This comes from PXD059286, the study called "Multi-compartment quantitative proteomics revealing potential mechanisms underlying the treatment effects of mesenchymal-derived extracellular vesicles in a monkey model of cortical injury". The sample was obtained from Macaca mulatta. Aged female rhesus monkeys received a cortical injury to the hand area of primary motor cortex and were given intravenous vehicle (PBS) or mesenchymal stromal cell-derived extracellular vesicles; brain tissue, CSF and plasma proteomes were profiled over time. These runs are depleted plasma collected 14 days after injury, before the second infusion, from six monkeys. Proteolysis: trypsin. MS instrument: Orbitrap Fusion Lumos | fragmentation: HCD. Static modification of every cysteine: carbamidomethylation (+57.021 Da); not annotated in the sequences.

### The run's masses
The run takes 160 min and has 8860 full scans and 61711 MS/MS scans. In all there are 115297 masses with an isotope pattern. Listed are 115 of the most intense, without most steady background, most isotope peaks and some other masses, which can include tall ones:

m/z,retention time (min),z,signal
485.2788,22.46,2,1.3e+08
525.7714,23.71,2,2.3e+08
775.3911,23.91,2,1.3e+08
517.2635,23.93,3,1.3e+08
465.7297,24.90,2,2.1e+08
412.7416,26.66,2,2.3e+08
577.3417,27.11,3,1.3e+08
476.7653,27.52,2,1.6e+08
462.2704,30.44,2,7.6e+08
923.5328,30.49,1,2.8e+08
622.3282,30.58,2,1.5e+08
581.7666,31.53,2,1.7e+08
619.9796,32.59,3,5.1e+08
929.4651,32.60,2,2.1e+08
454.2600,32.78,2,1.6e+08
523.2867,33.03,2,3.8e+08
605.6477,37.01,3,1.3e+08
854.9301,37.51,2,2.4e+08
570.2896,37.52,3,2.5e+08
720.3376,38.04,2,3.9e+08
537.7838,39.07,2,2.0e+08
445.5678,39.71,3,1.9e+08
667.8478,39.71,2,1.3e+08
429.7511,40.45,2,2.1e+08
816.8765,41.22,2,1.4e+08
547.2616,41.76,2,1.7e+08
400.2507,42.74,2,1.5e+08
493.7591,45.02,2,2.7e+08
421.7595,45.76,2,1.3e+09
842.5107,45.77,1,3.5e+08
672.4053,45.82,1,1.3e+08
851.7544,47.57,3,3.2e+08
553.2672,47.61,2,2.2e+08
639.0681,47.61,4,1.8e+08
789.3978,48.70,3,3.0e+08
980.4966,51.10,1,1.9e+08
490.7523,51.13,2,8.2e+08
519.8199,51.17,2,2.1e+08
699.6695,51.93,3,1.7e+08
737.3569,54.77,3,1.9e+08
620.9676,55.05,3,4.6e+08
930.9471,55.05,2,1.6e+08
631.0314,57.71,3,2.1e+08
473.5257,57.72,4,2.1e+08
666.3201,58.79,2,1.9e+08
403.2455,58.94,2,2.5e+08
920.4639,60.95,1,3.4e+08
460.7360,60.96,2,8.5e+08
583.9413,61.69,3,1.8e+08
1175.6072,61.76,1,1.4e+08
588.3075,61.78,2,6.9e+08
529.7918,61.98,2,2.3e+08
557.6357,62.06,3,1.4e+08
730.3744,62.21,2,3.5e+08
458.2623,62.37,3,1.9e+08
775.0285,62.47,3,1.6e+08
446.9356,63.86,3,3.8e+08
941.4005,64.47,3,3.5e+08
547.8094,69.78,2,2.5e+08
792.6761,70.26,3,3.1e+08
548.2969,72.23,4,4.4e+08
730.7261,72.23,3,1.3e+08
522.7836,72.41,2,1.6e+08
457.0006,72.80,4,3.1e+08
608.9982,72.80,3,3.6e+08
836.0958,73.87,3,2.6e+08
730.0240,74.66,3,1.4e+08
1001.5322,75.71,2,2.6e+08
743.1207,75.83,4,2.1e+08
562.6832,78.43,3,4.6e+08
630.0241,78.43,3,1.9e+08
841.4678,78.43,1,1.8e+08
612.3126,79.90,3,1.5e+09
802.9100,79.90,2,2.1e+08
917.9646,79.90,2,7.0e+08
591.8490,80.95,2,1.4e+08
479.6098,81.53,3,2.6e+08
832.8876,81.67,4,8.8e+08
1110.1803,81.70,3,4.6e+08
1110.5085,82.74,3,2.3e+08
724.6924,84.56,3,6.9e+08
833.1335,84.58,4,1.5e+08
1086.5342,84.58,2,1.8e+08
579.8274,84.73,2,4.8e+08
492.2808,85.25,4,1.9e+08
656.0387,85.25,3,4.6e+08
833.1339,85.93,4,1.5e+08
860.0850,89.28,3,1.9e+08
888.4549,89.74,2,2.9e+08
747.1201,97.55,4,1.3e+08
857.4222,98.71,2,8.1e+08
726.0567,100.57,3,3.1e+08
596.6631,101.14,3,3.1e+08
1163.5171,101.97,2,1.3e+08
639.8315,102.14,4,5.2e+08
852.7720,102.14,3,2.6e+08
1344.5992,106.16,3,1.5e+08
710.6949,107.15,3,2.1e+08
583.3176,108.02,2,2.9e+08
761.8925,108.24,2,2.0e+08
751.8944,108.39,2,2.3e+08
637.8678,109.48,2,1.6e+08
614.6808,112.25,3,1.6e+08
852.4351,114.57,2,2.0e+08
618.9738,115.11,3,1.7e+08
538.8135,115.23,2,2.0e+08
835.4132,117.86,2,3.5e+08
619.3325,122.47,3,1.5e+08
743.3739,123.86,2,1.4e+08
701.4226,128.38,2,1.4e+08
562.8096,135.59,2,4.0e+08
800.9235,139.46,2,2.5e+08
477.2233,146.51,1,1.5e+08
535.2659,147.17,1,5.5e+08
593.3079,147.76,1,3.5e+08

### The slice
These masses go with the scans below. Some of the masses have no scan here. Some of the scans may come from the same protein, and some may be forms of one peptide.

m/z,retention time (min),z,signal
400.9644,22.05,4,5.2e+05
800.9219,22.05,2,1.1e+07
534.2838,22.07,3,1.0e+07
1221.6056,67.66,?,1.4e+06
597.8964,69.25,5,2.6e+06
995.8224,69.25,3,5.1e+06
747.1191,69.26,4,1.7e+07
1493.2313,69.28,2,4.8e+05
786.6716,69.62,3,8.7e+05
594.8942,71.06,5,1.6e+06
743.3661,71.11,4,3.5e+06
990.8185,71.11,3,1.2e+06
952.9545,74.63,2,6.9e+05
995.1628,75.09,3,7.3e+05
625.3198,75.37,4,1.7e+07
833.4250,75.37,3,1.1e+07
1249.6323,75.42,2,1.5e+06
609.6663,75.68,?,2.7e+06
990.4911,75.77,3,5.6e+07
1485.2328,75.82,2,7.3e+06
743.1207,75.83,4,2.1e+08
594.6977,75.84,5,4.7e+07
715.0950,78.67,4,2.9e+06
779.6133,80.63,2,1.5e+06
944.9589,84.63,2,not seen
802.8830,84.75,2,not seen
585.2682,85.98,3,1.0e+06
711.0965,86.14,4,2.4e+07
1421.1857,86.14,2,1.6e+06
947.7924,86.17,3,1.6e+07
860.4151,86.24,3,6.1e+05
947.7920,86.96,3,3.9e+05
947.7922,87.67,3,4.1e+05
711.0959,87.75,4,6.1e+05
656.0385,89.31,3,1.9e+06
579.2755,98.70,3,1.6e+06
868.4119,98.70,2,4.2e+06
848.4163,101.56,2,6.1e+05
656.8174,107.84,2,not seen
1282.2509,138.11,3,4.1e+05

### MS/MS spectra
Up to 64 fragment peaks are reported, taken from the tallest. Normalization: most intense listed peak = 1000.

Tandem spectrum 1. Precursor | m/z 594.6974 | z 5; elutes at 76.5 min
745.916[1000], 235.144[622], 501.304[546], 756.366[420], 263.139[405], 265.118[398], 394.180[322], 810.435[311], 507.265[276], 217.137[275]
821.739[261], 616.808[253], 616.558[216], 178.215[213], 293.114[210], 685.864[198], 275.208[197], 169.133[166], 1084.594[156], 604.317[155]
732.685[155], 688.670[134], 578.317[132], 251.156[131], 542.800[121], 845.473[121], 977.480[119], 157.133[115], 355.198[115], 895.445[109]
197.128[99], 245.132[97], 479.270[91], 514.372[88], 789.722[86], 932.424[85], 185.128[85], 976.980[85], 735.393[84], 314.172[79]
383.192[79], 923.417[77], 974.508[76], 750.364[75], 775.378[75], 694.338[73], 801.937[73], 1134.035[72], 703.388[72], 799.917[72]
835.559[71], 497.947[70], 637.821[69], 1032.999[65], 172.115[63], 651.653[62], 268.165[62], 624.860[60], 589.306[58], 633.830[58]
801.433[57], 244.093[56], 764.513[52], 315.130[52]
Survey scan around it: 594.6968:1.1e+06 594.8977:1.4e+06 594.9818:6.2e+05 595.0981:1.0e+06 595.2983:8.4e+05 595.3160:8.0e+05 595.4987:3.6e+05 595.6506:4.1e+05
Fragment ions: 275.21 y2 +KK; 501.30 y4 +PE; 251.16 y4^2; 845.47 y8; 974.51 y9 +E; 637.82 y11^2 +HY; 895.45 y15^2; 976.98 y16^2 +Y; 651.65 y16^3; 694.34 y17^3 +Q; 732.69 y18^3 +D; 1134.04 y19^2 +A; 756.37 y19^3; 821.74 y21^3 +PV; 263.14 b2 +YV; 394.18 b3 +M; 507.27 b4 +L; 604.32 b5 +P; 703.39 b6 +V; 245.13 b2-H2O; 235.14 a2; 479.27 a4; 169.13 int PV-CO; 197.13 int PV; 244.09 int DQ; 265.12 int YE-CO; 268.17 int PVA; 293.11 int YE; 315.13 int ADQ; 355.20 int PEK; 383.19 int PVAD; 977.48 y16^2+i
Call: YVMLPVADQYNCIKHYEGSTVPEKK
ID confidence: secure
Protein: Haptoglobin (HP, H9Z8D4)

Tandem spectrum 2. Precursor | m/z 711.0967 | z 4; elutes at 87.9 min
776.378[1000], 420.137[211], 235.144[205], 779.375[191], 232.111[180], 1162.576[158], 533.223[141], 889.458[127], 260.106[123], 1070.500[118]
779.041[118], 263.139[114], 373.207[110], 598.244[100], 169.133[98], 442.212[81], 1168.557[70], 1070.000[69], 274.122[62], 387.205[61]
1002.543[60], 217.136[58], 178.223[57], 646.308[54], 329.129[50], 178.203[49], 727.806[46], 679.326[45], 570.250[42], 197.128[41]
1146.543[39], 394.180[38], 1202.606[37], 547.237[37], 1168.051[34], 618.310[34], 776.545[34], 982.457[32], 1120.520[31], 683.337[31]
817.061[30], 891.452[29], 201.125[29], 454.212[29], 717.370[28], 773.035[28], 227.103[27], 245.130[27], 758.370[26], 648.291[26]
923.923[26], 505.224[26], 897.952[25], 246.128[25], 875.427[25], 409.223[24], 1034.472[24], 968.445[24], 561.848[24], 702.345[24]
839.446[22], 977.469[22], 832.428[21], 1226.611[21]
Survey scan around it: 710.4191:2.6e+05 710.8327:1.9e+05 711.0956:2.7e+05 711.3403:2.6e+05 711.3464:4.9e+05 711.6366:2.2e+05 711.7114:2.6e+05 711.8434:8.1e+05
Relative to scan 1, this peptide measures about 128.09 Da lighter. Recurring here: scan 1's b2 and b3. Moved by the same mass, divided by the ion's charge: that scan's y4 to 373.21 (y3 here), y8 to 717.37 (y7 here), y19^2 to 1070.00 (y18^2 here), y21^3 to 779.04 (y20^3 here).
Fragment ions: 373.21 y3 +PEK; 717.37 y7; 1146.54 y10 +HYE; 1034.47 y17^2; 1070.00 y18^2 +A; 1168.05 y20^2 +PV; 779.04 y20^3; 263.14 b2 +YV; 394.18 b3 +M; 889.46 b8; 968.45 y16-NH3^2; 245.13 b2-H2O; 1162.58 b10-H2O; 235.14 a2; 779.38 y20^3+i; 1070.50 y18^2+i; 1168.56 y20^2+i
Call: YVMLPVADQYNCIKHYEGSTVPEK
ID confidence: probable
Protein: Haptoglobin (HP, H9Z8D4)
Likely also present: CVCLLPPQCFK (2+, m/z 711.34): 260.11 b2; 420.14 b3; 454.21 y3; 533.22 b4; 646.31 b5; 679.33 y5; 776.38 y6; 1002.54 y8

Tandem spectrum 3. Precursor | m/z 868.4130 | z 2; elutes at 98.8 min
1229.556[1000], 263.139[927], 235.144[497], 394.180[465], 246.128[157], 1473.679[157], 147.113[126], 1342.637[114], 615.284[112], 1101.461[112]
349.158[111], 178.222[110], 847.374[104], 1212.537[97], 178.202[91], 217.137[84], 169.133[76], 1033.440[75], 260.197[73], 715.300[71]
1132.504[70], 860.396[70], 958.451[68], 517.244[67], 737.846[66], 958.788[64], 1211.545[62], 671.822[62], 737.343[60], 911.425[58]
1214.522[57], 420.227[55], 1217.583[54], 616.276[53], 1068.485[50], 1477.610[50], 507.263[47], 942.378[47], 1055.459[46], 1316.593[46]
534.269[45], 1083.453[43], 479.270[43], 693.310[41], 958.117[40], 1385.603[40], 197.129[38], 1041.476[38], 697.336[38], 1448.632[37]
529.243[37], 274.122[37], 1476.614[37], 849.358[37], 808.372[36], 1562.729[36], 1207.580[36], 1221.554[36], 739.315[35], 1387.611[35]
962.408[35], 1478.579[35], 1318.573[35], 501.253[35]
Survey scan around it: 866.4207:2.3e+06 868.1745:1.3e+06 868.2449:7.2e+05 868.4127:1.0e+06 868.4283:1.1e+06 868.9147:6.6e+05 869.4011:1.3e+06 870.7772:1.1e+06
Compared with scan 2, this peptide measures about 1105.55 Da lighter. The peaks in common include scan 2's b2 and b3. Moved by the same mass, divided by the ion's charge: scan 2's y20^2 to 615.28 (y10^2 here).
Fragment ions: 147.11 y1 +K; 260.20 y2 +I; 420.23 y3 +C; 534.27 y4 +N; 697.34 y5 +Y; 962.41 y7 +D[Cation:Na]Q; 1033.44 y8 +A; 1132.50 y9 +V; 1229.56 y10 +P; 615.28 y10^2; 1342.64 y11 +L; 671.82 y11^2; 1473.68 y12 +M; 737.34 y12^2; 263.14 b2 +YV; 394.18 b3 +M; 507.26 b4 +L; 911.43 b8; 1316.59 b11 +QYN; 1476.61 b12 +C; 517.24 y4-NH3; 808.37 y6-NH3; 1211.55 y10-H2O; 1212.54 y10-NH3; 235.14 a2; 479.27 a4; 1448.63 a12; 169.13 int PV-CO; 197.13 int PV; 246.13 int CI-CO; 274.12 int CI; 737.85 y12^2+i; 1477.61 b12+i
Call: YVMLPVADQYNCIK plus a sodium ion in place of a proton (+21.982 Da), site not determined
ID confidence: probable
Protein: Haptoglobin (HP, H9Z8D4)

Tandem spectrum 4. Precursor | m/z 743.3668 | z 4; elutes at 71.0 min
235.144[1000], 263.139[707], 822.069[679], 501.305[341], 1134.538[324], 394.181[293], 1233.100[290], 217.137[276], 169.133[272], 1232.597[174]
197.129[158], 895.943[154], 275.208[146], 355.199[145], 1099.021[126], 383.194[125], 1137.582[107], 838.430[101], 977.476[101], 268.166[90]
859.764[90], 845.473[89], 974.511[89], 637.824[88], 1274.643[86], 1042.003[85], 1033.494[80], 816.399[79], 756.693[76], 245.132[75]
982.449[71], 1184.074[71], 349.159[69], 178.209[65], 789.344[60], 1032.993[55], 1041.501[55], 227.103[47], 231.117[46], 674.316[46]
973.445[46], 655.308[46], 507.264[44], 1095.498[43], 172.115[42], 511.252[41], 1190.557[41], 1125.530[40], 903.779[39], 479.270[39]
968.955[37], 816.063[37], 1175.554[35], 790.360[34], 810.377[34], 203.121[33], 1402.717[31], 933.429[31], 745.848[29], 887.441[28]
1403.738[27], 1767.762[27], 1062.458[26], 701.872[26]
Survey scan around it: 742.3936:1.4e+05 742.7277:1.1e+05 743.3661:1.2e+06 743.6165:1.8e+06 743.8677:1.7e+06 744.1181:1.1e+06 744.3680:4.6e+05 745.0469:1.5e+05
Relative to scan 1, the neutral mass is about 0.99 Da heavier. The peaks in common include scan 1's b2, b3, b4, y2, y4, y8, y9 and y11^2. Moved by the same mass, divided by the ion's charge: scan 1's y15^2 to 895.94, y16^2 to 977.48, y19^2 to 1134.54, y19^3 to 756.69, y21^3 to 822.07.
Fragment ions: 275.21 y2 +KK; 501.31 y4 +PE; 845.47 y8; 974.51 y9 +E; 1137.58 y10 +Y; 1274.64 y11 +H; 637.82 y11^2; 701.87 y12^2 +K; 838.43 y14^2 +CI; 895.94 y15^2 +N[Deamidated]; 977.48 y16^2 +Y; 1041.50 y17^2 +Q; 1099.02 y18^2 +D; 1134.54 y19^2 +A; 756.69 y19^3; 1184.07 y20^2 +V; 1232.60 y21^2 +P; 822.07 y21^3; 859.76 y22^3 +L; 263.14 b2 +YV; 394.18 b3 +M; 507.26 b4 +L; 968.96 y16-NH3^2; 1032.99 y17-NH3^2; 1125.53 y19-H2O^2; 1175.55 y20-NH3^2; 245.13 b2-H2O; 235.14 a2; 479.27 a4; 169.13 int PV-CO; 197.13 int PV; 203.12 int VM-CO; 227.10 int PE; 231.12 int VM; 268.17 int PVA; 355.20 int PEK; 383.19 int PVAD; 511.25 int PVADQ; 674.32 int PVADQY; 1033.49 y17-NH3^2+i; 1042.00 y17^2+i; 1233.10 y21^2+i
Call: YVMLPVADQYN[Deamidated]CIKHYEGSTVPEKK
ID confidence: secure
Protein: Haptoglobin (HP, H9Z8D4)

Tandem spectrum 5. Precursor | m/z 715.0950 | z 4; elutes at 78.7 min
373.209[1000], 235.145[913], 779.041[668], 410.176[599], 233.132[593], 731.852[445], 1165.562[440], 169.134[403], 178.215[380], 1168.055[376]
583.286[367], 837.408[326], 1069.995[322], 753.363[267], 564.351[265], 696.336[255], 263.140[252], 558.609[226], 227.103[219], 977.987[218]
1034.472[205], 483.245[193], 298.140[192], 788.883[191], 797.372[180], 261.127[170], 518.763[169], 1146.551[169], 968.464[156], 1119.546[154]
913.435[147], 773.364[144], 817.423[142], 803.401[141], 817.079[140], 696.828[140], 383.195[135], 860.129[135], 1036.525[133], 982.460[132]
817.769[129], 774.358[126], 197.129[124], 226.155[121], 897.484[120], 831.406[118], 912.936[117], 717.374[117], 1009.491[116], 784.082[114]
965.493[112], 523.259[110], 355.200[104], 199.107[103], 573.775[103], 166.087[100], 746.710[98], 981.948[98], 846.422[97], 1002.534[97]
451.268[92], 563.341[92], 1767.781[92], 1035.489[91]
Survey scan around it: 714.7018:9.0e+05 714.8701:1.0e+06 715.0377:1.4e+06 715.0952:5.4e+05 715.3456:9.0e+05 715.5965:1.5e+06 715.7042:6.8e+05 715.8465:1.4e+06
Relative to scan 2, the neutral mass is about 15.99 Da heavier. Recurring here: scan 2's b2, y3, y7, y10, y17^2, y18^2, y20^2 and y20^3. Moved by the same mass: scan 2's b3 to 410.18.
Fragment ions: 373.21 y3 +PEK; 717.37 y7; 846.42 y8 +E; 1009.49 y9 +Y; 1146.55 y10 +H; 573.78 y10^2; 831.41 y14^2; 912.94 y15^2 +Y; 1034.47 y17^2 +DQ; 1070.00 y18^2 +A; 1119.55 y19^2 +V; 1168.06 y20^2 +P; 779.04 y20^3; 263.14 b2 +YV; 410.18 b3 +M[Oxidation]; 523.26 b4 +L; 355.20 y3-H2O; 968.46 y16-NH3^2; 235.15 a2; 383.20 int PVAD; 913.44 y15^2+i
Call: YVM[Oxidation]LPVADQYNCIKHYEGSTVPEK
ID confidence: secure
Protein: Haptoglobin (HP, H9Z8D4)

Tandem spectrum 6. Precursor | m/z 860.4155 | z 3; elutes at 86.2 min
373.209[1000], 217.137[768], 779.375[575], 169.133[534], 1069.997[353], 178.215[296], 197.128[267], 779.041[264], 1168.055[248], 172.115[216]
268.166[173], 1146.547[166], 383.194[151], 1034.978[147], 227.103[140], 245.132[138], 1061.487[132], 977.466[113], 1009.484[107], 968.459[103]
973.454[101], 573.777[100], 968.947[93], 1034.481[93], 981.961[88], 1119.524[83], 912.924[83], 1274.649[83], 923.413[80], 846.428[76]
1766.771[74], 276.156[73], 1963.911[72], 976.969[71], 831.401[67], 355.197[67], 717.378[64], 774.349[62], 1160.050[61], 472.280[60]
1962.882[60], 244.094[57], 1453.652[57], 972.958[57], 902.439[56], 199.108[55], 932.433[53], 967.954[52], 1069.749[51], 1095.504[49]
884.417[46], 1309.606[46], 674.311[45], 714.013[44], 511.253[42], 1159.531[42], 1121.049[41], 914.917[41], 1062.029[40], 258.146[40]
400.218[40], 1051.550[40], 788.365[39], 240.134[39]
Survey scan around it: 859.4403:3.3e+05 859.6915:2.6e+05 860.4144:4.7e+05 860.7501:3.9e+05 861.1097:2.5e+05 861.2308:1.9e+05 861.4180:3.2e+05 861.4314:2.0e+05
Compared with scan 2, the neutral mass is about 262.13 Da lighter. Recurring here: scan 2's y3, y7, y10, y17^2, y18^2, y20^2 and y20^3.
Fragment ions: 276.16 y2 +EK; 373.21 y3 +P; 472.28 y4 +V; 717.38 y7 +GST; 846.43 y8 +E; 1009.48 y9 +Y; 1146.55 y10 +H; 573.78 y10^2; 1274.65 y11 +K; 831.40 y14^2 +NCI; 912.92 y15^2 +Y; 976.97 y16^2 +Q; 1034.48 y17^2 +D; 1070.00 y18^2 +A; 1119.52 y19^2 +V; 1168.06 y20^2 +P; 779.04 y20^3; 245.13 b2 +ML; 258.15 y2-H2O; 355.20 y3-H2O; 967.95 y16-H2O^2; 968.46 y16-NH3^2; 1061.49 y18-NH3^2; 1159.53 y20-NH3^2; 923.41 b15-NH3^2; 1095.50 b19-NH3^2; 217.14 a2; 169.13 int PV-CO; 197.13 int PV; 199.11 int PE-CO; 227.10 int PE; 244.09 int DQ; 268.17 int PVA; 383.19 int PVAD; 511.25 int PVADQ; 674.31 int PVADQY; 779.38 y20^3+i; 977.47 y16^2+i; 1034.98 y17^2+i
Call: MLPVADQYNCIKHYEGSTVPEK
ID confidence: secure
Protein: Haptoglobin (HP, H9Z8D4)

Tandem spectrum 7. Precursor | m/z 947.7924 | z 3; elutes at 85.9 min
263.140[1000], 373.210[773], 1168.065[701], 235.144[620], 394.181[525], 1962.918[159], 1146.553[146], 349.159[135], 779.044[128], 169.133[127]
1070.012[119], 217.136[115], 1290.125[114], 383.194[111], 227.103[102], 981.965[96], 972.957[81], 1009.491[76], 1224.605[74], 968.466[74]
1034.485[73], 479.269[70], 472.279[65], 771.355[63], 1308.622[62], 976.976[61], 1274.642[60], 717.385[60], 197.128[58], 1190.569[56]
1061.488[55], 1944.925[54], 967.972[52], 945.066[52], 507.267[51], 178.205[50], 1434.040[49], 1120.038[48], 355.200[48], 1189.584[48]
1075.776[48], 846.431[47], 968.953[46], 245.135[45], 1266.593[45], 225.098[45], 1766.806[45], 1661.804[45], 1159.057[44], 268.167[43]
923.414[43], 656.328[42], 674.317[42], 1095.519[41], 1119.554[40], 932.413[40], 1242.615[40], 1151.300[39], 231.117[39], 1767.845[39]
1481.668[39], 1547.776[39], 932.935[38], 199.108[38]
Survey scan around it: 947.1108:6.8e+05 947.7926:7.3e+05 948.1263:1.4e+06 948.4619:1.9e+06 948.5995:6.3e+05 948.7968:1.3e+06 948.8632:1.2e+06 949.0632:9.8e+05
The same neutral mass as scan 2, at another charge, but 2 min earlier. Shared peaks include scan 2's b2, b3, y3, y7, y10, y17^2, y18^2 and y20^2.
Fragment ions: 373.21 y3 +PEK; 472.28 y4 +V; 717.39 y7 +GST; 846.43 y8 +E; 1009.49 y9 +Y; 1146.55 y10 +H; 1274.64 y11 +K; 1547.78 y13 +CI; 1661.80 y14 +N; 976.98 y16^2 +QY; 1034.49 y17^2 +D; 1070.01 y18^2 +A; 1168.07 y20^2 +PV; 1224.61 y21^2 +L; 1290.13 y22^2 +M; 263.14 b2 +YV; 394.18 b3 +M; 507.27 b4 +L; 355.20 y3-H2O; 967.97 y16-H2O^2; 968.47 y16-NH3^2; 1061.49 y18-NH3^2; 1159.06 y20-H2O^2; 245.14 b2-H2O; 235.14 a2; 479.27 a4; 169.13 int PV-CO; 197.13 int PV; 199.11 int PE-CO; 227.10 int PE; 231.12 int VM; 268.17 int PVA; 383.19 int PVAD; 674.32 int PVADQY
Call: YVMLPVADQYNCIKHYEGSTVPEK
ID confidence: secure
Protein: Haptoglobin (HP, H9Z8D4)

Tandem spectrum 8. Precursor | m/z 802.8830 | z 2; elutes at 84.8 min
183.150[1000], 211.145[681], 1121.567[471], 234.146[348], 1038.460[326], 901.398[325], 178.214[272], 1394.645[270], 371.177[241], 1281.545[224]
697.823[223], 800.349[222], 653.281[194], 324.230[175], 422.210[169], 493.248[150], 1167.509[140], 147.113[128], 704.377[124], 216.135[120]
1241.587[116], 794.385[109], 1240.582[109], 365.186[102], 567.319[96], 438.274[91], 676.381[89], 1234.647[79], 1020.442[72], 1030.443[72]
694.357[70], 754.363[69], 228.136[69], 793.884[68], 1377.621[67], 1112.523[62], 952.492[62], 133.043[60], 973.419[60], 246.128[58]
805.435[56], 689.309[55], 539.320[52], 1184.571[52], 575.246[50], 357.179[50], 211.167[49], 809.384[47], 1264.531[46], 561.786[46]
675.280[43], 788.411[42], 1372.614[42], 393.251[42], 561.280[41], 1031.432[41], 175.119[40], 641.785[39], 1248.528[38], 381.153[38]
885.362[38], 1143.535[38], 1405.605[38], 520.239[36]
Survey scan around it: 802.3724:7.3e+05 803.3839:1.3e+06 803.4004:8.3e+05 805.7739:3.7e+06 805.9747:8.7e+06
Fragment ions: 147.11 y1 +K; 234.15 y2 +S; 365.19 y3 +M; 422.21 y4 +G; 493.25 y5 +A; 653.28 y6 +C; 800.35 y7 +F; 901.40 y8 +T; 1038.46 y9 +H; 1167.51 y10 +E; 1281.55 y11 +N; 1394.65 y12 +L; 697.82 y12^2; 754.36 y13^2 +I; 211.15 b2 +PI; 324.23 b3 +L; 438.27 b4 +N; 567.32 b5 +E; 704.38 b6 +H; 805.44 b7 +T; 952.49 b8 +F; 1112.52 b9 +C; 1240.58 b11 +AG; 216.14 y2-H2O; 1020.44 y9-H2O; 575.25 y10-H2O^2; 1264.53 y11-NH3; 1377.62 y12-NH3; 689.31 y12-NH3^2; 788.41 b7-NH3; 183.15 a2; 539.32 a5; 676.38 a6; 793.88 precursor-H2O^2; 794.39 precursor-NH3^2; 228.14 int LN; 357.18 int LNE; 381.15 int NEH; 133.04 Imm-C(cam); 1241.59 b11+i
Call: PILNEHTFCAGMSK
ID confidence: secure
Protein: Haptoglobin (HP, H9Z8D4)

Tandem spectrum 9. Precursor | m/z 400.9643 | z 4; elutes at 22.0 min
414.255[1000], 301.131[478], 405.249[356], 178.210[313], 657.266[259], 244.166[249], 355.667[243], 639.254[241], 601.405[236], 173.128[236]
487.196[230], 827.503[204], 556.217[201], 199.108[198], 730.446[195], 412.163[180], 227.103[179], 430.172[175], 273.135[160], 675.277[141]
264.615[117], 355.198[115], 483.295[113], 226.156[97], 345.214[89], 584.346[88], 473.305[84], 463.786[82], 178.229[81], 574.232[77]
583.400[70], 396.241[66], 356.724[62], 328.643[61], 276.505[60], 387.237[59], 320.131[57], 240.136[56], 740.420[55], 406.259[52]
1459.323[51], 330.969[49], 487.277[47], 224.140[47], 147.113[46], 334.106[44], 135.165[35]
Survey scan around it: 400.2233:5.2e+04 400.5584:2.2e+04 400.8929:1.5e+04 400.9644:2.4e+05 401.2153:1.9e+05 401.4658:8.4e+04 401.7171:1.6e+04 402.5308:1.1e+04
Fragment ions: 147.11 y1 +K; 244.17 y2 +P; 345.21 y3 +T; 473.31 y4 +K; 601.41 y5 +K; 730.45 y6 +E; 827.50 y7 +P; 414.26 y7^2; 276.51 y7^3; 463.79 y8^2 +V; 301.13 b2 +HY; 430.17 b3 +E; 487.20 b4 +G; 574.23 b5 +S; 675.28 b6 +T; 226.16 y2-H2O; 583.40 y5-H2O; 356.72 y6-H2O^2; 405.25 y7-H2O^2; 412.16 b3-H2O; 556.22 b5-H2O; 657.27 b6-H2O; 273.14 a2; 199.11 int TP; 227.10 int PE; 355.20 int PEK; 483.30 int PEKK; 584.35 int PEKKT
Call: HYEGSTVPEKKTPK
ID confidence: secure
Protein: Haptoglobin (HP, H9Z8D4)

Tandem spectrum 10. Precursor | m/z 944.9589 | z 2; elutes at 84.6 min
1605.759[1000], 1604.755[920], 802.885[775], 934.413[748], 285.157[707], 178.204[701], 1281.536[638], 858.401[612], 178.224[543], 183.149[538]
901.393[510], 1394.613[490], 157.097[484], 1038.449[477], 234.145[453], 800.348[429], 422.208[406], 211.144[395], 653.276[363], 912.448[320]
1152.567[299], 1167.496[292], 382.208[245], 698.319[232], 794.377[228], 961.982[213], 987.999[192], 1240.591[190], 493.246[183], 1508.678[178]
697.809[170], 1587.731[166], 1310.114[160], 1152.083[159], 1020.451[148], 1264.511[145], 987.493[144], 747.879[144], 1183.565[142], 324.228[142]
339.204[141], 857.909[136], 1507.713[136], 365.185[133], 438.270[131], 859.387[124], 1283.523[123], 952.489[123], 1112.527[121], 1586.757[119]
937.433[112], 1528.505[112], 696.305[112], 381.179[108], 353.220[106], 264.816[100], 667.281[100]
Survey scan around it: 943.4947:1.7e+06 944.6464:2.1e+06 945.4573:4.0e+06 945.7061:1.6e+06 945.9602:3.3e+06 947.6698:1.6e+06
Against scan 8, the neutral mass is about 284.15 Da heavier. Recurring here: scan 8's y5, y6, y7, y8, y9, y10, y11 and y12^2.
Fragment ions: 234.15 y2 +SK; 365.19 y3 +M; 422.21 y4 +G; 493.25 y5 +A; 653.28 y6 +C; 800.35 y7 +F; 901.39 y8 +T; 1038.45 y9 +H; 1167.50 y10 +E; 1281.54 y11 +N; 1394.61 y12 +L; 697.81 y12^2; 1507.71 y13 +I; 1604.76 y14 +P; 802.89 y14^2; 157.10 b2 +GV; 285.16 b3 +Q; 382.21 b4 +P; 1020.45 y9-H2O; 1264.51 y11-NH3; 1586.76 y14-H2O; 1587.73 y14-NH3; 794.38 y14-NH3^2; 857.91 y15-H2O^2; 858.40 y15-NH3^2; 183.15 int PI-CO; 211.14 int PI; 324.23 int PIL; 339.20 int QPI; 438.27 int VQPI; 1605.76 y14+i
Call: GVQPILNEHTFCAGMSK
ID confidence: secure
Protein: Haptoglobin (HP, H9Z8D4)

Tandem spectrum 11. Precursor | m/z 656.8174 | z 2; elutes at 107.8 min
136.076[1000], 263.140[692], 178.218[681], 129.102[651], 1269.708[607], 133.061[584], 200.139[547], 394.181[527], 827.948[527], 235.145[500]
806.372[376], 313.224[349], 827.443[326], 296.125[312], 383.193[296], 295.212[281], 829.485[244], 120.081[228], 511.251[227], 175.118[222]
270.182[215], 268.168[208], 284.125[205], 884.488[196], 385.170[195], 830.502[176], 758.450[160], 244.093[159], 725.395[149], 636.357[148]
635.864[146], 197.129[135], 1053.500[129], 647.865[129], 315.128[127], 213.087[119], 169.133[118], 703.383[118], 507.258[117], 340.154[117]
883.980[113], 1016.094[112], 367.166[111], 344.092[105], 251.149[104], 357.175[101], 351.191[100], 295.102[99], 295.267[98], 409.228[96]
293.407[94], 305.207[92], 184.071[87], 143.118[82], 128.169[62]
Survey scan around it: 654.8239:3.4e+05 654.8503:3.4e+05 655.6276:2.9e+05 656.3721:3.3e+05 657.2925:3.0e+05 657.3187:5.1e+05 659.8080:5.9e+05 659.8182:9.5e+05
Relative to scan 7, this peptide measures about 1528.74 Da lighter. Shared peaks include scan 7's b2, b3 and b4.
Fragment ions: 133.06 y1 +N; 296.13 y2 +Y; 806.37 y7; 263.14 b2 +YV; 394.18 b3 +M; 507.26 b4 +L; 703.38 b6 +PV; 235.15 a2; 268.17 int PVA; 383.19 int PVAD; 511.25 int PVADQ; 136.08 Imm-Y
Call: YVMLPVADQYN
ID confidence: secure
Protein: Haptoglobin (HP, H9Z8D4)

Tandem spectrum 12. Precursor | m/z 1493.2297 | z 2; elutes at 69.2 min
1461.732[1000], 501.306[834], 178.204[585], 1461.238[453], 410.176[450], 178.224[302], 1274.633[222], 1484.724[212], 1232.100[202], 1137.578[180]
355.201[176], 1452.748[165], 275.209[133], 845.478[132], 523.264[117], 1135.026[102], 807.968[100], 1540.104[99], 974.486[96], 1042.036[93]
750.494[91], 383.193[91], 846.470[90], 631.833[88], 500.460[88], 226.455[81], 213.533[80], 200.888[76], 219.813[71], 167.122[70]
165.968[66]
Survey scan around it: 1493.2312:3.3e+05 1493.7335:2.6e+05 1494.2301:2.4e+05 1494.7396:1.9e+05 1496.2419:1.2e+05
Compared with scan 1, this peptide measures about 15.99 Da heavier. Recurring here: that scan's y2, y4 and y8. Shifted by that mass: scan 1's b3 to 410.18, b4 to 523.26.
Fragment ions: 275.21 y2 +KK; 501.31 y4 +PE; 845.48 y8; 1137.58 y10 +YE; 1274.63 y11 +H; 1232.10 y21^2; 410.18 b3 +YVM[Oxidation]; 523.26 b4 +L; 1461.24 precursor-CH4SO^2; 1484.72 precursor-NH3^2; 355.20 int PEK; 383.19 int PVAD; 1461.73 precursor-CH4SO^2+i
Call: YVM[Oxidation]LPVADQYNCIKHYEGSTVPEKK
ID confidence: probable
Protein: Haptoglobin (HP, H9Z8D4)

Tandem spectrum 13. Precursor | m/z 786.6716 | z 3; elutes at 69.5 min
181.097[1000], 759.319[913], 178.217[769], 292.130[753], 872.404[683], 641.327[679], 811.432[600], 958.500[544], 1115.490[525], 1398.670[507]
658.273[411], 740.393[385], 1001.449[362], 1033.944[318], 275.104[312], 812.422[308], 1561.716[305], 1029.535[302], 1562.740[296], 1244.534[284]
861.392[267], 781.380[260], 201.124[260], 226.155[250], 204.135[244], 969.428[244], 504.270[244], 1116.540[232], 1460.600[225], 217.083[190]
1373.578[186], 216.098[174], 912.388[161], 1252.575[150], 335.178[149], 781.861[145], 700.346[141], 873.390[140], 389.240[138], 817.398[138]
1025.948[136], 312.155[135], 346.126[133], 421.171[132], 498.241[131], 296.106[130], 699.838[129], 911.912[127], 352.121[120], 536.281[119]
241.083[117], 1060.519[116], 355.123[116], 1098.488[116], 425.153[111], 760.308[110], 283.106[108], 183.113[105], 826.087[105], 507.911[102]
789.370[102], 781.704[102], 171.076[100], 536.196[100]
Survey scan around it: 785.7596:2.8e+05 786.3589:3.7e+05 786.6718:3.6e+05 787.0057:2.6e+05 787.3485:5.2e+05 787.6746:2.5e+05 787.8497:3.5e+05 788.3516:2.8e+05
Fragment ions: 389.24 y3 +LEK; 504.27 y4 +D; 641.33 y5 +H; 740.39 y6 +V; 811.43 y7 +A; 958.50 y8 +F; 1029.54 y9 +A; 1398.67 y14; 699.84 y14^2; 1561.72 y15 +Y; 781.38 y15^2; 861.39 y16^2 +C; 911.91 y17^2 +T; 969.43 y18^2 +D; 1033.94 y19^2 +E; 292.13 b2 +YQ; 421.17 b3 +E; 536.20 b4 +D; 312.16 y5-H2O^2; 275.10 b2-NH3; 216.10 int AGS; 283.11 int GD[Dehydrated]AG; 346.13 int EDT; 425.15 int TCY; 700.35 y14^2+i
Call: YQEDTCYGD[Dehydrated]AGSAFAVHDLEK
ID confidence: uncertain
Close rivals: YQEDTCYGDAGS[Dehydrated]AFAVHDLEK (outside chance)
Protein: Haptoglobin (HP, H9Z8D4)

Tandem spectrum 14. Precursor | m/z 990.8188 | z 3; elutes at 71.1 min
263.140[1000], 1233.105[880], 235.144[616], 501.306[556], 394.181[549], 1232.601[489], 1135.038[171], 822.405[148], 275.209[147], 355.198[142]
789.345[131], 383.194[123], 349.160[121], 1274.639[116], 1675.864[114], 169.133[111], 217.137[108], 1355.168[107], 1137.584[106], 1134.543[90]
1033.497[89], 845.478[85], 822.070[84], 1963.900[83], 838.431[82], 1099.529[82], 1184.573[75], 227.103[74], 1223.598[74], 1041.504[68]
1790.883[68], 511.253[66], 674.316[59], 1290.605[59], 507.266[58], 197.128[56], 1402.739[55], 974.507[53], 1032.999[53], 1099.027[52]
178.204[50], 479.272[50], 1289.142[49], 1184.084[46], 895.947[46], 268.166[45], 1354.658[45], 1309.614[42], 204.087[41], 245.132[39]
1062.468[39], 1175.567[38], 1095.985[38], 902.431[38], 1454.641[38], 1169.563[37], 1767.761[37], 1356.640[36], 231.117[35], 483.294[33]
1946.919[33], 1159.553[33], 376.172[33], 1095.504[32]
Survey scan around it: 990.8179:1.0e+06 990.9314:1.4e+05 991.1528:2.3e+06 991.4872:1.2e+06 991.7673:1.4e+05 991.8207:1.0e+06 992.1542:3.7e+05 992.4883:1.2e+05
Same neutral mass as scan 4, in a different charge state and at about the same time. Shared peaks include that scan's y11, y14^2, y15^2, y17^2, y18^2, y19^2, y20^2 and y21^2.
Fragment ions: 275.21 y2 +KK; 501.31 y4 +PE; 845.48 y8; 1137.58 y10 +YE; 1274.64 y11 +H; 1402.74 y12 +K; 1675.86 y14 +CI; 838.43 y14^2; 1790.88 y15 +N[Deamidated]; 895.95 y15^2; 1041.50 y17^2 +QY; 1099.03 y18^2 +D; 1134.54 y19^2 +A; 1184.08 y20^2 +V; 1232.60 y21^2 +P; 1289.14 y22^2 +L; 1354.66 y23^2 +M; 263.14 b2 +YV; 394.18 b3 +M; 507.27 b4 +L; 483.29 y4-H2O; 1033.00 y17-NH3^2; 1175.57 y20-NH3^2; 1223.60 y21-H2O^2; 245.13 b2-H2O; 376.17 b3-H2O; 235.14 a2; 479.27 a4; 169.13 int PV-CO; 197.13 int PV; 227.10 int PE; 231.12 int VM; 268.17 int PVA; 355.20 int PEK; 383.19 int PVAD; 511.25 int PVADQ; 674.32 int PVADQY; 1033.50 y17-NH3^2+i; 1099.53 y18^2+i; 1135.04 y19^2+i; 1233.11 y21^2+i; 1355.17 y23^2+i
Call: YVMLPVADQYN[Deamidated]CIKHYEGSTVPEKK
ID confidence: secure
Protein: Haptoglobin (HP, H9Z8D4)

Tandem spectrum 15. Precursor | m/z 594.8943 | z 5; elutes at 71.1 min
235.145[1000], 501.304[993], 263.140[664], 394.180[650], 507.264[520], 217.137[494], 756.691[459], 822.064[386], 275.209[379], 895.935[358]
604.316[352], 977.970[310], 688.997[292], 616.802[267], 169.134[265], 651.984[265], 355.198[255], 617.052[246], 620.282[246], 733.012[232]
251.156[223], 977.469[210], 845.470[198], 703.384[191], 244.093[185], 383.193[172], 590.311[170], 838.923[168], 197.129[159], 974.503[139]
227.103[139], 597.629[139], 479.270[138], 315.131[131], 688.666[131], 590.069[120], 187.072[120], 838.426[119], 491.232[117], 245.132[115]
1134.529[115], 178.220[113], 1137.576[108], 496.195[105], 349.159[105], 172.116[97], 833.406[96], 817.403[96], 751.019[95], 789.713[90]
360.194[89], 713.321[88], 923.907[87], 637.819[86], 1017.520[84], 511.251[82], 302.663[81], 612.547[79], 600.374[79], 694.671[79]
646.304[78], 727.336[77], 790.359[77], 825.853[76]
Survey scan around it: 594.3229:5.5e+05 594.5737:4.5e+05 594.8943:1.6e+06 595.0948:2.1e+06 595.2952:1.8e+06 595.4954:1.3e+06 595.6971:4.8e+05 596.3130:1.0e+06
Same neutral mass as scan 14, in a different charge state and at about the same time. Shared peaks include scan 14's b4, y2, y4, y8, y10, y14^2, y15^2 and y19^2.
Fragment ions: 275.21 y2 +KK; 501.30 y4 +PE; 251.16 y4^2; 600.37 y5 +V; 845.47 y8 +GST; 974.50 y9 +E; 1137.58 y10 +Y; 637.82 y11^2 +H; 838.43 y14^2 +CIK; 895.94 y15^2 +N[Deamidated]; 597.63 y15^3; 977.47 y16^2 +Y; 651.98 y16^3; 694.67 y17^3 +Q; 733.01 y18^3 +D; 1134.53 y19^2 +A; 756.69 y19^3; 789.71 y20^3 +V; 822.06 y21^3 +P; 263.14 b2 +YV; 394.18 b3 +M; 507.26 b4 +L; 604.32 b5 +P; 703.38 b6 +V; 245.13 b2-H2O; 235.15 a2; 479.27 a4; 169.13 int PV-CO; 187.07 int AD; 197.13 int PV; 227.10 int PE; 244.09 int DQ; 315.13 int ADQ; 355.20 int PEK; 383.19 int PVAD; 511.25 int PVADQ; 838.92 y14^2+i; 977.97 y16^2+i
Call: YVMLPVADQYN[Deamidated]CIKHYEGSTVPEKK
ID confidence: probable
Protein: Haptoglobin (HP, H9Z8D4)

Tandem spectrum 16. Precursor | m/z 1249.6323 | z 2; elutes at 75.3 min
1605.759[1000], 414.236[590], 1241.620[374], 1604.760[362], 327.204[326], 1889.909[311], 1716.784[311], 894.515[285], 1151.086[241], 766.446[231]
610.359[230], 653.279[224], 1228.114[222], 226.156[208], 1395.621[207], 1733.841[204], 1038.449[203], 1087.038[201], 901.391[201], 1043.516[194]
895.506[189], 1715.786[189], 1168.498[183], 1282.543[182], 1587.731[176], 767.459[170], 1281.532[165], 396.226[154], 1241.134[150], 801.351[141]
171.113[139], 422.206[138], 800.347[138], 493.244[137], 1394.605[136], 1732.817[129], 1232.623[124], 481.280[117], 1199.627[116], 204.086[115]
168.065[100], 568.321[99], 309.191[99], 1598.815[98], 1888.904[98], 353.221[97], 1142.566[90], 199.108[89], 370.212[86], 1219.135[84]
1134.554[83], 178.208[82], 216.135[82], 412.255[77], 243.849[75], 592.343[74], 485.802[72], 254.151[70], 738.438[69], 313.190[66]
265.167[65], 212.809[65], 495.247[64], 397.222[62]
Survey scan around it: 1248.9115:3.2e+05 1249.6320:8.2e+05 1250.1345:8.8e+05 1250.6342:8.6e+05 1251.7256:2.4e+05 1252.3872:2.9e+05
Against scan 10, this peptide measures about 609.35 Da heavier. The peaks in common include scan 10's y5, y6, y7, y8, y9, y11, y12 and y14. Shifted by that mass: scan 10's b2 to 766.45 (b8 here), b3 to 894.52 (b9 here).
Fragment ions: 422.21 y4; 493.24 y5 +A; 653.28 y6 +C; 800.35 y7 +F; 901.39 y8 +T; 1038.45 y9 +H; 1281.53 y11 +NE; 1394.61 y12 +L; 1604.76 y14 +PI; 1732.82 y15 +Q; 1888.90 y17 +GV; 199.11 b2 +TP; 327.20 b3 +K; 414.24 b4 +S; 610.36 b6 +PV; 766.45 b8 +GV; 894.52 b9 +Q; 216.14 y2-H2O; 1587.73 y14-NH3; 1715.79 y15-NH3; 309.19 b3-H2O; 396.23 b4-H2O; 592.34 b6-H2O; 171.11 a2; 226.16 int PK; 254.15 int PVG; 313.19 int PKS; 353.22 int PVGV; 412.26 int KSPV; 481.28 int PVGVQ; 801.35 y7+i; 1282.54 y11+i; 1716.78 y15-NH3+i
Call: TPKSPVGVQPILNEHTFCAGMSK
ID confidence: secure
Protein: Haptoglobin (HP, H9Z8D4)

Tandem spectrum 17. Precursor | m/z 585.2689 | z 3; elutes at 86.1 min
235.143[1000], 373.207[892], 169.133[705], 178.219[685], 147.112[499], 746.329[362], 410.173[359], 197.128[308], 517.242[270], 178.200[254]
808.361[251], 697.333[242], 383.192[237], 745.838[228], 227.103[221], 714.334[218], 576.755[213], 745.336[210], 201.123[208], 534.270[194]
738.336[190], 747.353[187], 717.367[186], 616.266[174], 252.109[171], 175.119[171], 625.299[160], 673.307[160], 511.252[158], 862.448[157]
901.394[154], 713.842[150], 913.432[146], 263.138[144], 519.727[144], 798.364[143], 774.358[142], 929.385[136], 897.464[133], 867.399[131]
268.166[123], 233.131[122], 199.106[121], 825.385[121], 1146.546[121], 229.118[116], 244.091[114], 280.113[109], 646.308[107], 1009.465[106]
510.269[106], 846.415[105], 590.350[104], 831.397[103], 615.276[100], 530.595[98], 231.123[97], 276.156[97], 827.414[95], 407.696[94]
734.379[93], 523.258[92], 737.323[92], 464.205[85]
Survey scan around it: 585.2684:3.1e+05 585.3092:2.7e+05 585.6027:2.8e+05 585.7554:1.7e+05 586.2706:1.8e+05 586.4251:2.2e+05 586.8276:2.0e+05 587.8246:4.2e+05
Relative to scan 5, this peptide measures about 1103.57 Da lighter. The peaks in common include that scan's b2, b3 and b4. Shifted by that mass, divided by the ion's charge: that scan's y20^2 to 616.27 (y10^2 here).
Fragment ions: 147.11 y1 +K; 534.27 y4 +NCI; 697.33 y5 +Y; 825.39 y6 +Q; 616.27 y10^2; 746.33 y12^2 +M[Oxidation]L; 263.14 b2 +YV; 410.17 b3 +M[Oxidation]; 523.26 b4 +L; 517.24 y4-NH3; 808.36 y6-NH3; 714.33 y12-CH4SO^2; 737.32 y12-H2O^2; 235.14 a2; 268.17 int PVA
Call: YVM[Oxidation]LPVADQYNCIK with an aluminium ion in place of three protons (+23.958 Da) (unlocalised)
ID confidence: probable
Protein: Haptoglobin (HP, H9Z8D4)

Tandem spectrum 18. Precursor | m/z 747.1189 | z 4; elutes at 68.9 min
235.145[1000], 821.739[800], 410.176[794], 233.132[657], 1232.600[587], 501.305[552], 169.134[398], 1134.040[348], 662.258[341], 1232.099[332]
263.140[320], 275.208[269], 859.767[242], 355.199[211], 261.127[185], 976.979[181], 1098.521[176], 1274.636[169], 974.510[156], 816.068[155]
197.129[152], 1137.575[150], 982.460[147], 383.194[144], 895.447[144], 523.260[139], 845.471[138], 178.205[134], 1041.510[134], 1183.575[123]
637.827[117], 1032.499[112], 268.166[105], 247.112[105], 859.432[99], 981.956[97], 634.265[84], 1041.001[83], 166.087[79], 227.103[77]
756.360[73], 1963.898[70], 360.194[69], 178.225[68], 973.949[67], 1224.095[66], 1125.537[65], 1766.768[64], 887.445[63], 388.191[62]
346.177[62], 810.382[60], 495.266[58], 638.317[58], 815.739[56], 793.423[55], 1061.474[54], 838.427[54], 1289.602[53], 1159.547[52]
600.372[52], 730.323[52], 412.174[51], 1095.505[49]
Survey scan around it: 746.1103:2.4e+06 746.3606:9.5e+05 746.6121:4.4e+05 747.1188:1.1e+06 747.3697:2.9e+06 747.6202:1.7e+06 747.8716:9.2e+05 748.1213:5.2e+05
The same neutral mass as scan 12, at another charge and at about the same time. The peaks in common include scan 12's b3, b4, y2, y4, y8, y10, y11 and y21^2.
Fragment ions: 275.21 y2 +KK; 501.31 y4 +PE; 600.37 y5 +V; 845.47 y8 +GST; 974.51 y9 +E; 1137.58 y10 +Y; 1274.64 y11 +H; 637.83 y11^2; 838.43 y14^2 +CIK; 895.45 y15^2 +N; 976.98 y16^2 +Y; 1041.00 y17^2 +Q; 1098.52 y18^2 +D; 1134.04 y19^2 +A; 756.36 y19^3; 1183.58 y20^2 +V; 1232.10 y21^2 +P; 821.74 y21^3; 859.43 y22^3 +L; 263.14 b2 +YV; 410.18 b3 +M[Oxidation]; 523.26 b4 +L; 1032.50 y17-NH3^2; 1125.54 y19-NH3^2; 346.18 b3-CH4SO; 235.15 a2; 495.27 a4; 169.13 int PV-CO; 197.13 int PV; 227.10 int PE; 233.13 int M[Oxidation]L-CO; 247.11 int VM[Oxidation]; 261.13 int M[Oxidation]L; 268.17 int PVA; 355.20 int PEK; 360.19 int VM[Oxidation]L; 383.19 int PVAD; 859.77 y22^3+i; 1041.51 y17^2+i; 1232.60 y21^2+i
Call: YVM[Oxidation]LPVADQYNCIKHYEGSTVPEKK
ID confidence: secure
Protein: Haptoglobin (HP, H9Z8D4)

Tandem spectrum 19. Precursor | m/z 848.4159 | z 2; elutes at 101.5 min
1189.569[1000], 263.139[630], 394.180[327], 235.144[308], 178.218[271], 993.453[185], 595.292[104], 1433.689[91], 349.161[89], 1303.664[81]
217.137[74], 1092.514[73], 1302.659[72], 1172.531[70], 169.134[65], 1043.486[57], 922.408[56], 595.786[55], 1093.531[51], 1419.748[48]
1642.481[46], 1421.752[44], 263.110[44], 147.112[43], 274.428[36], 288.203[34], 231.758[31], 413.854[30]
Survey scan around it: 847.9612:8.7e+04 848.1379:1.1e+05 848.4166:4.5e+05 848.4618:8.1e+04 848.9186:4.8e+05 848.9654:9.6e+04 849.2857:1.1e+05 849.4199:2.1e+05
Relative to scan 3, this peptide measures about 39.99 Da lighter. Shared peaks include that scan's b2, b3 and y1. Moved by the same mass, divided by the ion's charge: that scan's y7 to 922.41, y8 to 993.45, y9 to 1092.51, y10 to 1189.57, y10^2 to 595.29.
Fragment ions: 147.11 y1 +K; 922.41 y7; 993.45 y8 +A; 1092.51 y9 +V; 1189.57 y10 +P; 595.29 y10^2; 1302.66 y11 +L; 1433.69 y12 +M; 263.14 b2 +YV; 394.18 b3 +M; 1172.53 y10-NH3; 235.14 a2; 1303.66 y11+i
Call: YVMLPVAD[Dehydrated]QYNCIK
ID confidence: probable
Protein: Haptoglobin (HP, H9Z8D4)

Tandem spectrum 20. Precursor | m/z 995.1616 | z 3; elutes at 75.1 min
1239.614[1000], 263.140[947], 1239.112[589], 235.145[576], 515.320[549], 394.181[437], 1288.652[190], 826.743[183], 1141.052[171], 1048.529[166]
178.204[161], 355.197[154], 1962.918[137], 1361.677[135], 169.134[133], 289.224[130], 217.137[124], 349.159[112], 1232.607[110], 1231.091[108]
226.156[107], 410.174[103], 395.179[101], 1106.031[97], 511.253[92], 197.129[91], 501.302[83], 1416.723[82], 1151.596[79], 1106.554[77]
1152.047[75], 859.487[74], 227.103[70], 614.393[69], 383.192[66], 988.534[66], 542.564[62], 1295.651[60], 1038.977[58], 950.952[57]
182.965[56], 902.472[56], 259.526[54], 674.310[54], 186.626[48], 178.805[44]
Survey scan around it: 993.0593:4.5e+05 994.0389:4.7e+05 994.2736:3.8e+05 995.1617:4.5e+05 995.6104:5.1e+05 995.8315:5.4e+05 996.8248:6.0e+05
Relative to scan 1, this peptide measures about 14.01 Da heavier. Shared peaks include that scan's b2 and b3. Moved by the same mass, divided by the ion's charge: that scan's y2 to 289.22, y4 to 515.32, y8 to 859.49, y9 to 988.53, y19^2 to 1141.05.
Fragment ions: 289.22 y2 +K[Methyl]K; 515.32 y4 +PE; 614.39 y5 +V; 859.49 y8 +GST; 988.53 y9 +E; 1151.60 y10 +Y; 1288.65 y11 +H; 1141.05 y19^2; 1239.11 y21^2 +PV; 1295.65 y22^2 +L; 263.14 b2 +YV; 394.18 b3 +M; 235.15 a2; 169.13 int PV-CO; 197.13 int PV; 227.10 int PE; 383.19 int PVAD; 511.25 int PVADQ; 1239.61 y21^2+i
Call: YVMLPVADQYNCIKHYEGSTVPEK[Methyl]K
ID confidence: favoured
Close rivals: YVMLPVADQYNCIKHYEGSTVPEKK[Methyl] (outside chance)
Protein: Haptoglobin (HP, H9Z8D4)

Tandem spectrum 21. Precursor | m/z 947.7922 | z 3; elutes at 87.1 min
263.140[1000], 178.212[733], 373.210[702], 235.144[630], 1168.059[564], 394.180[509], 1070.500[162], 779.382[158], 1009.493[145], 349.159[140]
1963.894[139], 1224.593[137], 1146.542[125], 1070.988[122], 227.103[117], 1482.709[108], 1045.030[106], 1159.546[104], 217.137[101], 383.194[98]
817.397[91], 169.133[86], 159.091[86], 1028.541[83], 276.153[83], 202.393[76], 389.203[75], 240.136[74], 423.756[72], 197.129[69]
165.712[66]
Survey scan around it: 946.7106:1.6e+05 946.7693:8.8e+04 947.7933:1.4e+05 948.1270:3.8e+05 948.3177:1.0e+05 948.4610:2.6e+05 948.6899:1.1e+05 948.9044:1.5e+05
The same precursor as scan 7. Shared peaks include scan 7's b2, b3, y3, y9, y10, y20^2 and y21^2.
Fragment ions: 276.15 y2 +EK; 373.21 y3 +P; 1009.49 y9; 1146.54 y10 +H; 1168.06 y20^2; 1224.59 y21^2 +L; 263.14 b2 +YV; 394.18 b3 +M; 1159.55 y20-NH3^2; 235.14 a2; 169.13 int PV-CO; 197.13 int PV; 227.10 int PE; 383.19 int PVAD
Call: YVMLPVADQYNCIKHYEGSTVPEK
ID confidence: probable
Protein: Haptoglobin (HP, H9Z8D4)

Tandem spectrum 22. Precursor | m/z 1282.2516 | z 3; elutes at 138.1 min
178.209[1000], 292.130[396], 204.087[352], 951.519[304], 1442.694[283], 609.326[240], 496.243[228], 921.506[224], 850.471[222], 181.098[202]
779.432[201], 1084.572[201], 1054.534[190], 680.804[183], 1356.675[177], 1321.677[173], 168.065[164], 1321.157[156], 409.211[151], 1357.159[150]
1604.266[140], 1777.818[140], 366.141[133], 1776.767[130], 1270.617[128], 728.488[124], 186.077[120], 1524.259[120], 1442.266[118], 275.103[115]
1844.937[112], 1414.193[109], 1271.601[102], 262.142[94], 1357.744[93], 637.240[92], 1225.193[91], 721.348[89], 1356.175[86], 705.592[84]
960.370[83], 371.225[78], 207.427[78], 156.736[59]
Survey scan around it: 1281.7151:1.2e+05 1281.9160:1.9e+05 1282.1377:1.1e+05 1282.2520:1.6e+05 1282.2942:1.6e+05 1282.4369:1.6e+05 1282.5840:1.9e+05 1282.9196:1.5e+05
Fragment ions: 262.14 y2 +DK; 409.21 y3 +F; 496.24 y4 +S; 609.33 y5 +L; 779.43 y7 +GI; 850.47 y8 +A; 921.51 y9 +A; 1084.57 y10 +Y; 1054.53 y18^2; 1356.18 y25^2; 292.13 b2 +YQ; 637.24 b5 +EDT; 275.10 b2-NH3; 1356.68 y25^2+i
Call: YQEDTCYGDAGSAFAVHDLEKNTWYAAGILSFDK picked at isotope +2
ID confidence: uncertain
Close rivals: YQEDTCYGDAGSAFAVHDLEKN[Deamidated]TWYAAGILSFDK picked at isotope +1 (outside chance)
Protein: Haptoglobin (HP, H9Z8D4)

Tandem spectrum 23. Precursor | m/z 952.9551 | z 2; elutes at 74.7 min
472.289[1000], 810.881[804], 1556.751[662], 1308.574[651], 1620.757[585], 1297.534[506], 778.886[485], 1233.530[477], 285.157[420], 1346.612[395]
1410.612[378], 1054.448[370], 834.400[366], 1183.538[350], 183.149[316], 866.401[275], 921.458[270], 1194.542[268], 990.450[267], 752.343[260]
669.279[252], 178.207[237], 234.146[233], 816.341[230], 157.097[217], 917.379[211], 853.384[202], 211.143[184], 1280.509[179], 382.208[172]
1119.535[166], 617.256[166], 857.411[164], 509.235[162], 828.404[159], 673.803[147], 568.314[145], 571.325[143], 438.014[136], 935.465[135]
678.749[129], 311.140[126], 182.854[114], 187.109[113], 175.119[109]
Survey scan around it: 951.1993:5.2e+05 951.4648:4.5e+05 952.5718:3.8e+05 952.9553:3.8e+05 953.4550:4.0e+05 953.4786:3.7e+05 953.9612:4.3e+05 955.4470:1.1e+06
Relative to scan 10, this peptide measures about 15.99 Da heavier. Shared peaks include that scan's b2, b3, b4 and y2. Shifted by that mass: that scan's y5 to 509.24, y6 to 669.28, y7 to 816.34, y8 to 917.38, y9 to 1054.45.
Fragment ions: 234.15 y2 +SK; 509.24 y5 +AGM[Oxidation]; 669.28 y6 +C; 816.34 y7 +F; 917.38 y8 +T; 1054.45 y9 +H; 1297.53 y11 +NE; 1410.61 y12 +L; 1620.76 y14 +PI; 810.88 y14^2; 157.10 b2 +GV; 285.16 b3 +Q; 382.21 b4 +P; 752.34 y7-CH4SO; 853.38 y8-CH4SO; 990.45 y9-CH4SO; 1233.53 y11-CH4SO; 1280.51 y11-NH3; 1346.61 y12-CH4SO; 1556.75 y14-CH4SO; 778.89 y14-CH4SO^2; 866.40 y15-NH3^2
Call: GVQPILNEHTFCAGM[Oxidation]SK
ID confidence: secure
Protein: Haptoglobin (HP, H9Z8D4)

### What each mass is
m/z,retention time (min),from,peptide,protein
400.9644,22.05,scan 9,HYEGSTVPEKKTPK,Haptoglobin (H9Z8D4)
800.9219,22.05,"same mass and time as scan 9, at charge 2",HYEGSTVPEKKTPK,Haptoglobin (H9Z8D4)
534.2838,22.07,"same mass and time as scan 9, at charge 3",HYEGSTVPEKKTPK,Haptoglobin (H9Z8D4)
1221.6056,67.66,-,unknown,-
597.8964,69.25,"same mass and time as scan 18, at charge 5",YVM[Oxidation]LPVADQYNCIKHYEGSTVPEKK,Haptoglobin (H9Z8D4)
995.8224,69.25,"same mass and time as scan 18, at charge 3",YVM[Oxidation]LPVADQYNCIKHYEGSTVPEKK,Haptoglobin (H9Z8D4)
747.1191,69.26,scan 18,YVM[Oxidation]LPVADQYNCIKHYEGSTVPEKK,Haptoglobin (H9Z8D4)
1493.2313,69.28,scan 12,YVM[Oxidation]LPVADQYNCIKHYEGSTVPEKK,Haptoglobin (H9Z8D4)
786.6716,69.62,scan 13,YQEDTCYGD[Dehydrated]AGSAFAVHDLEK (site uncertain),Haptoglobin (H9Z8D4)
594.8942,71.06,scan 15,YVMLPVADQYN[Deamidated]CIKHYEGSTVPEKK,Haptoglobin (H9Z8D4)
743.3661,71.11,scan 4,YVMLPVADQYN[Deamidated]CIKHYEGSTVPEKK,Haptoglobin (H9Z8D4)
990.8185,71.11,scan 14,YVMLPVADQYN[Deamidated]CIKHYEGSTVPEKK,Haptoglobin (H9Z8D4)
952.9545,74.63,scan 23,GVQPILNEHTFCAGM[Oxidation]SK,Haptoglobin (H9Z8D4)
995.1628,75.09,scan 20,YVMLPVADQYNCIKHYEGSTVPEK[Methyl]K (site uncertain),Haptoglobin (H9Z8D4)
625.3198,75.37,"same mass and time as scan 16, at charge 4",TPKSPVGVQPILNEHTFCAGMSK,Haptoglobin (H9Z8D4)
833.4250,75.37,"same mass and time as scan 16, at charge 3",TPKSPVGVQPILNEHTFCAGMSK,Haptoglobin (H9Z8D4)
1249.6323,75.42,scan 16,TPKSPVGVQPILNEHTFCAGMSK,Haptoglobin (H9Z8D4)
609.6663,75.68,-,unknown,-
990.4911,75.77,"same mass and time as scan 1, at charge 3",YVMLPVADQYNCIKHYEGSTVPEKK,Haptoglobin (H9Z8D4)
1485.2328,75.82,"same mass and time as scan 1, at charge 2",YVMLPVADQYNCIKHYEGSTVPEKK,Haptoglobin (H9Z8D4)
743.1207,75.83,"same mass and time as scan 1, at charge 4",YVMLPVADQYNCIKHYEGSTVPEKK,Haptoglobin (H9Z8D4)
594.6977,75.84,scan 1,YVMLPVADQYNCIKHYEGSTVPEKK,Haptoglobin (H9Z8D4)
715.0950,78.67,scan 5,YVM[Oxidation]LPVADQYNCIKHYEGSTVPEK,Haptoglobin (H9Z8D4)
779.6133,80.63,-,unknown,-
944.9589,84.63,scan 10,GVQPILNEHTFCAGMSK,Haptoglobin (H9Z8D4)
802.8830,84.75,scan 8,PILNEHTFCAGMSK,Haptoglobin (H9Z8D4)
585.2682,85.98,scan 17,"YVM[Oxidation]LPVADQYNCIK plus an aluminium ion in place of three protons (+23.958 Da), site not determined",Haptoglobin (H9Z8D4)
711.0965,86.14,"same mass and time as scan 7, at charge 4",YVMLPVADQYNCIKHYEGSTVPEK,Haptoglobin (H9Z8D4)
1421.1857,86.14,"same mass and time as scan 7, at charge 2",YVMLPVADQYNCIKHYEGSTVPEK,Haptoglobin (H9Z8D4)
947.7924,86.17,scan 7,YVMLPVADQYNCIKHYEGSTVPEK,Haptoglobin (H9Z8D4)
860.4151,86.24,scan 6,MLPVADQYNCIKHYEGSTVPEK,Haptoglobin (H9Z8D4)
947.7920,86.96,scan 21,YVMLPVADQYNCIKHYEGSTVPEK,Haptoglobin (H9Z8D4)
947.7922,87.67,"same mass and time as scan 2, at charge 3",YVMLPVADQYNCIKHYEGSTVPEK,Haptoglobin (H9Z8D4)
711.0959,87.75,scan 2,YVMLPVADQYNCIKHYEGSTVPEK,Haptoglobin (H9Z8D4)
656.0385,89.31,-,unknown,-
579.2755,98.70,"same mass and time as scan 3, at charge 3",YVMLPVADQYNCIK + a sodium ion in place of a proton (+21.982 Da) (site open),Haptoglobin (H9Z8D4)
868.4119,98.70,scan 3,"YVMLPVADQYNCIK and a sodium ion in place of a proton (+21.982 Da), position not fixed by the fragments",Haptoglobin (H9Z8D4)
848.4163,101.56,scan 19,YVMLPVAD[Dehydrated]QYNCIK,Haptoglobin (H9Z8D4)
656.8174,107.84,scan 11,YVMLPVADQYN,Haptoglobin (H9Z8D4)
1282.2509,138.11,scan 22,YQEDTCYGDAGSAFAVHDLEKNTWYAAGILSFDK picked at isotope +2 (uncertain),Haptoglobin (H9Z8D4)

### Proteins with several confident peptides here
- Scans 1, 2, 3, 4, 5, 6, 7, 8, 9, 10, 11, 12, 13, 14, 15, 16, 17, 18, 19, 20, 21, 22 and 23: 11 peptides of Haptoglobin (HP, H9Z8D4). These scans cover residues 239-320 of its 347 residues.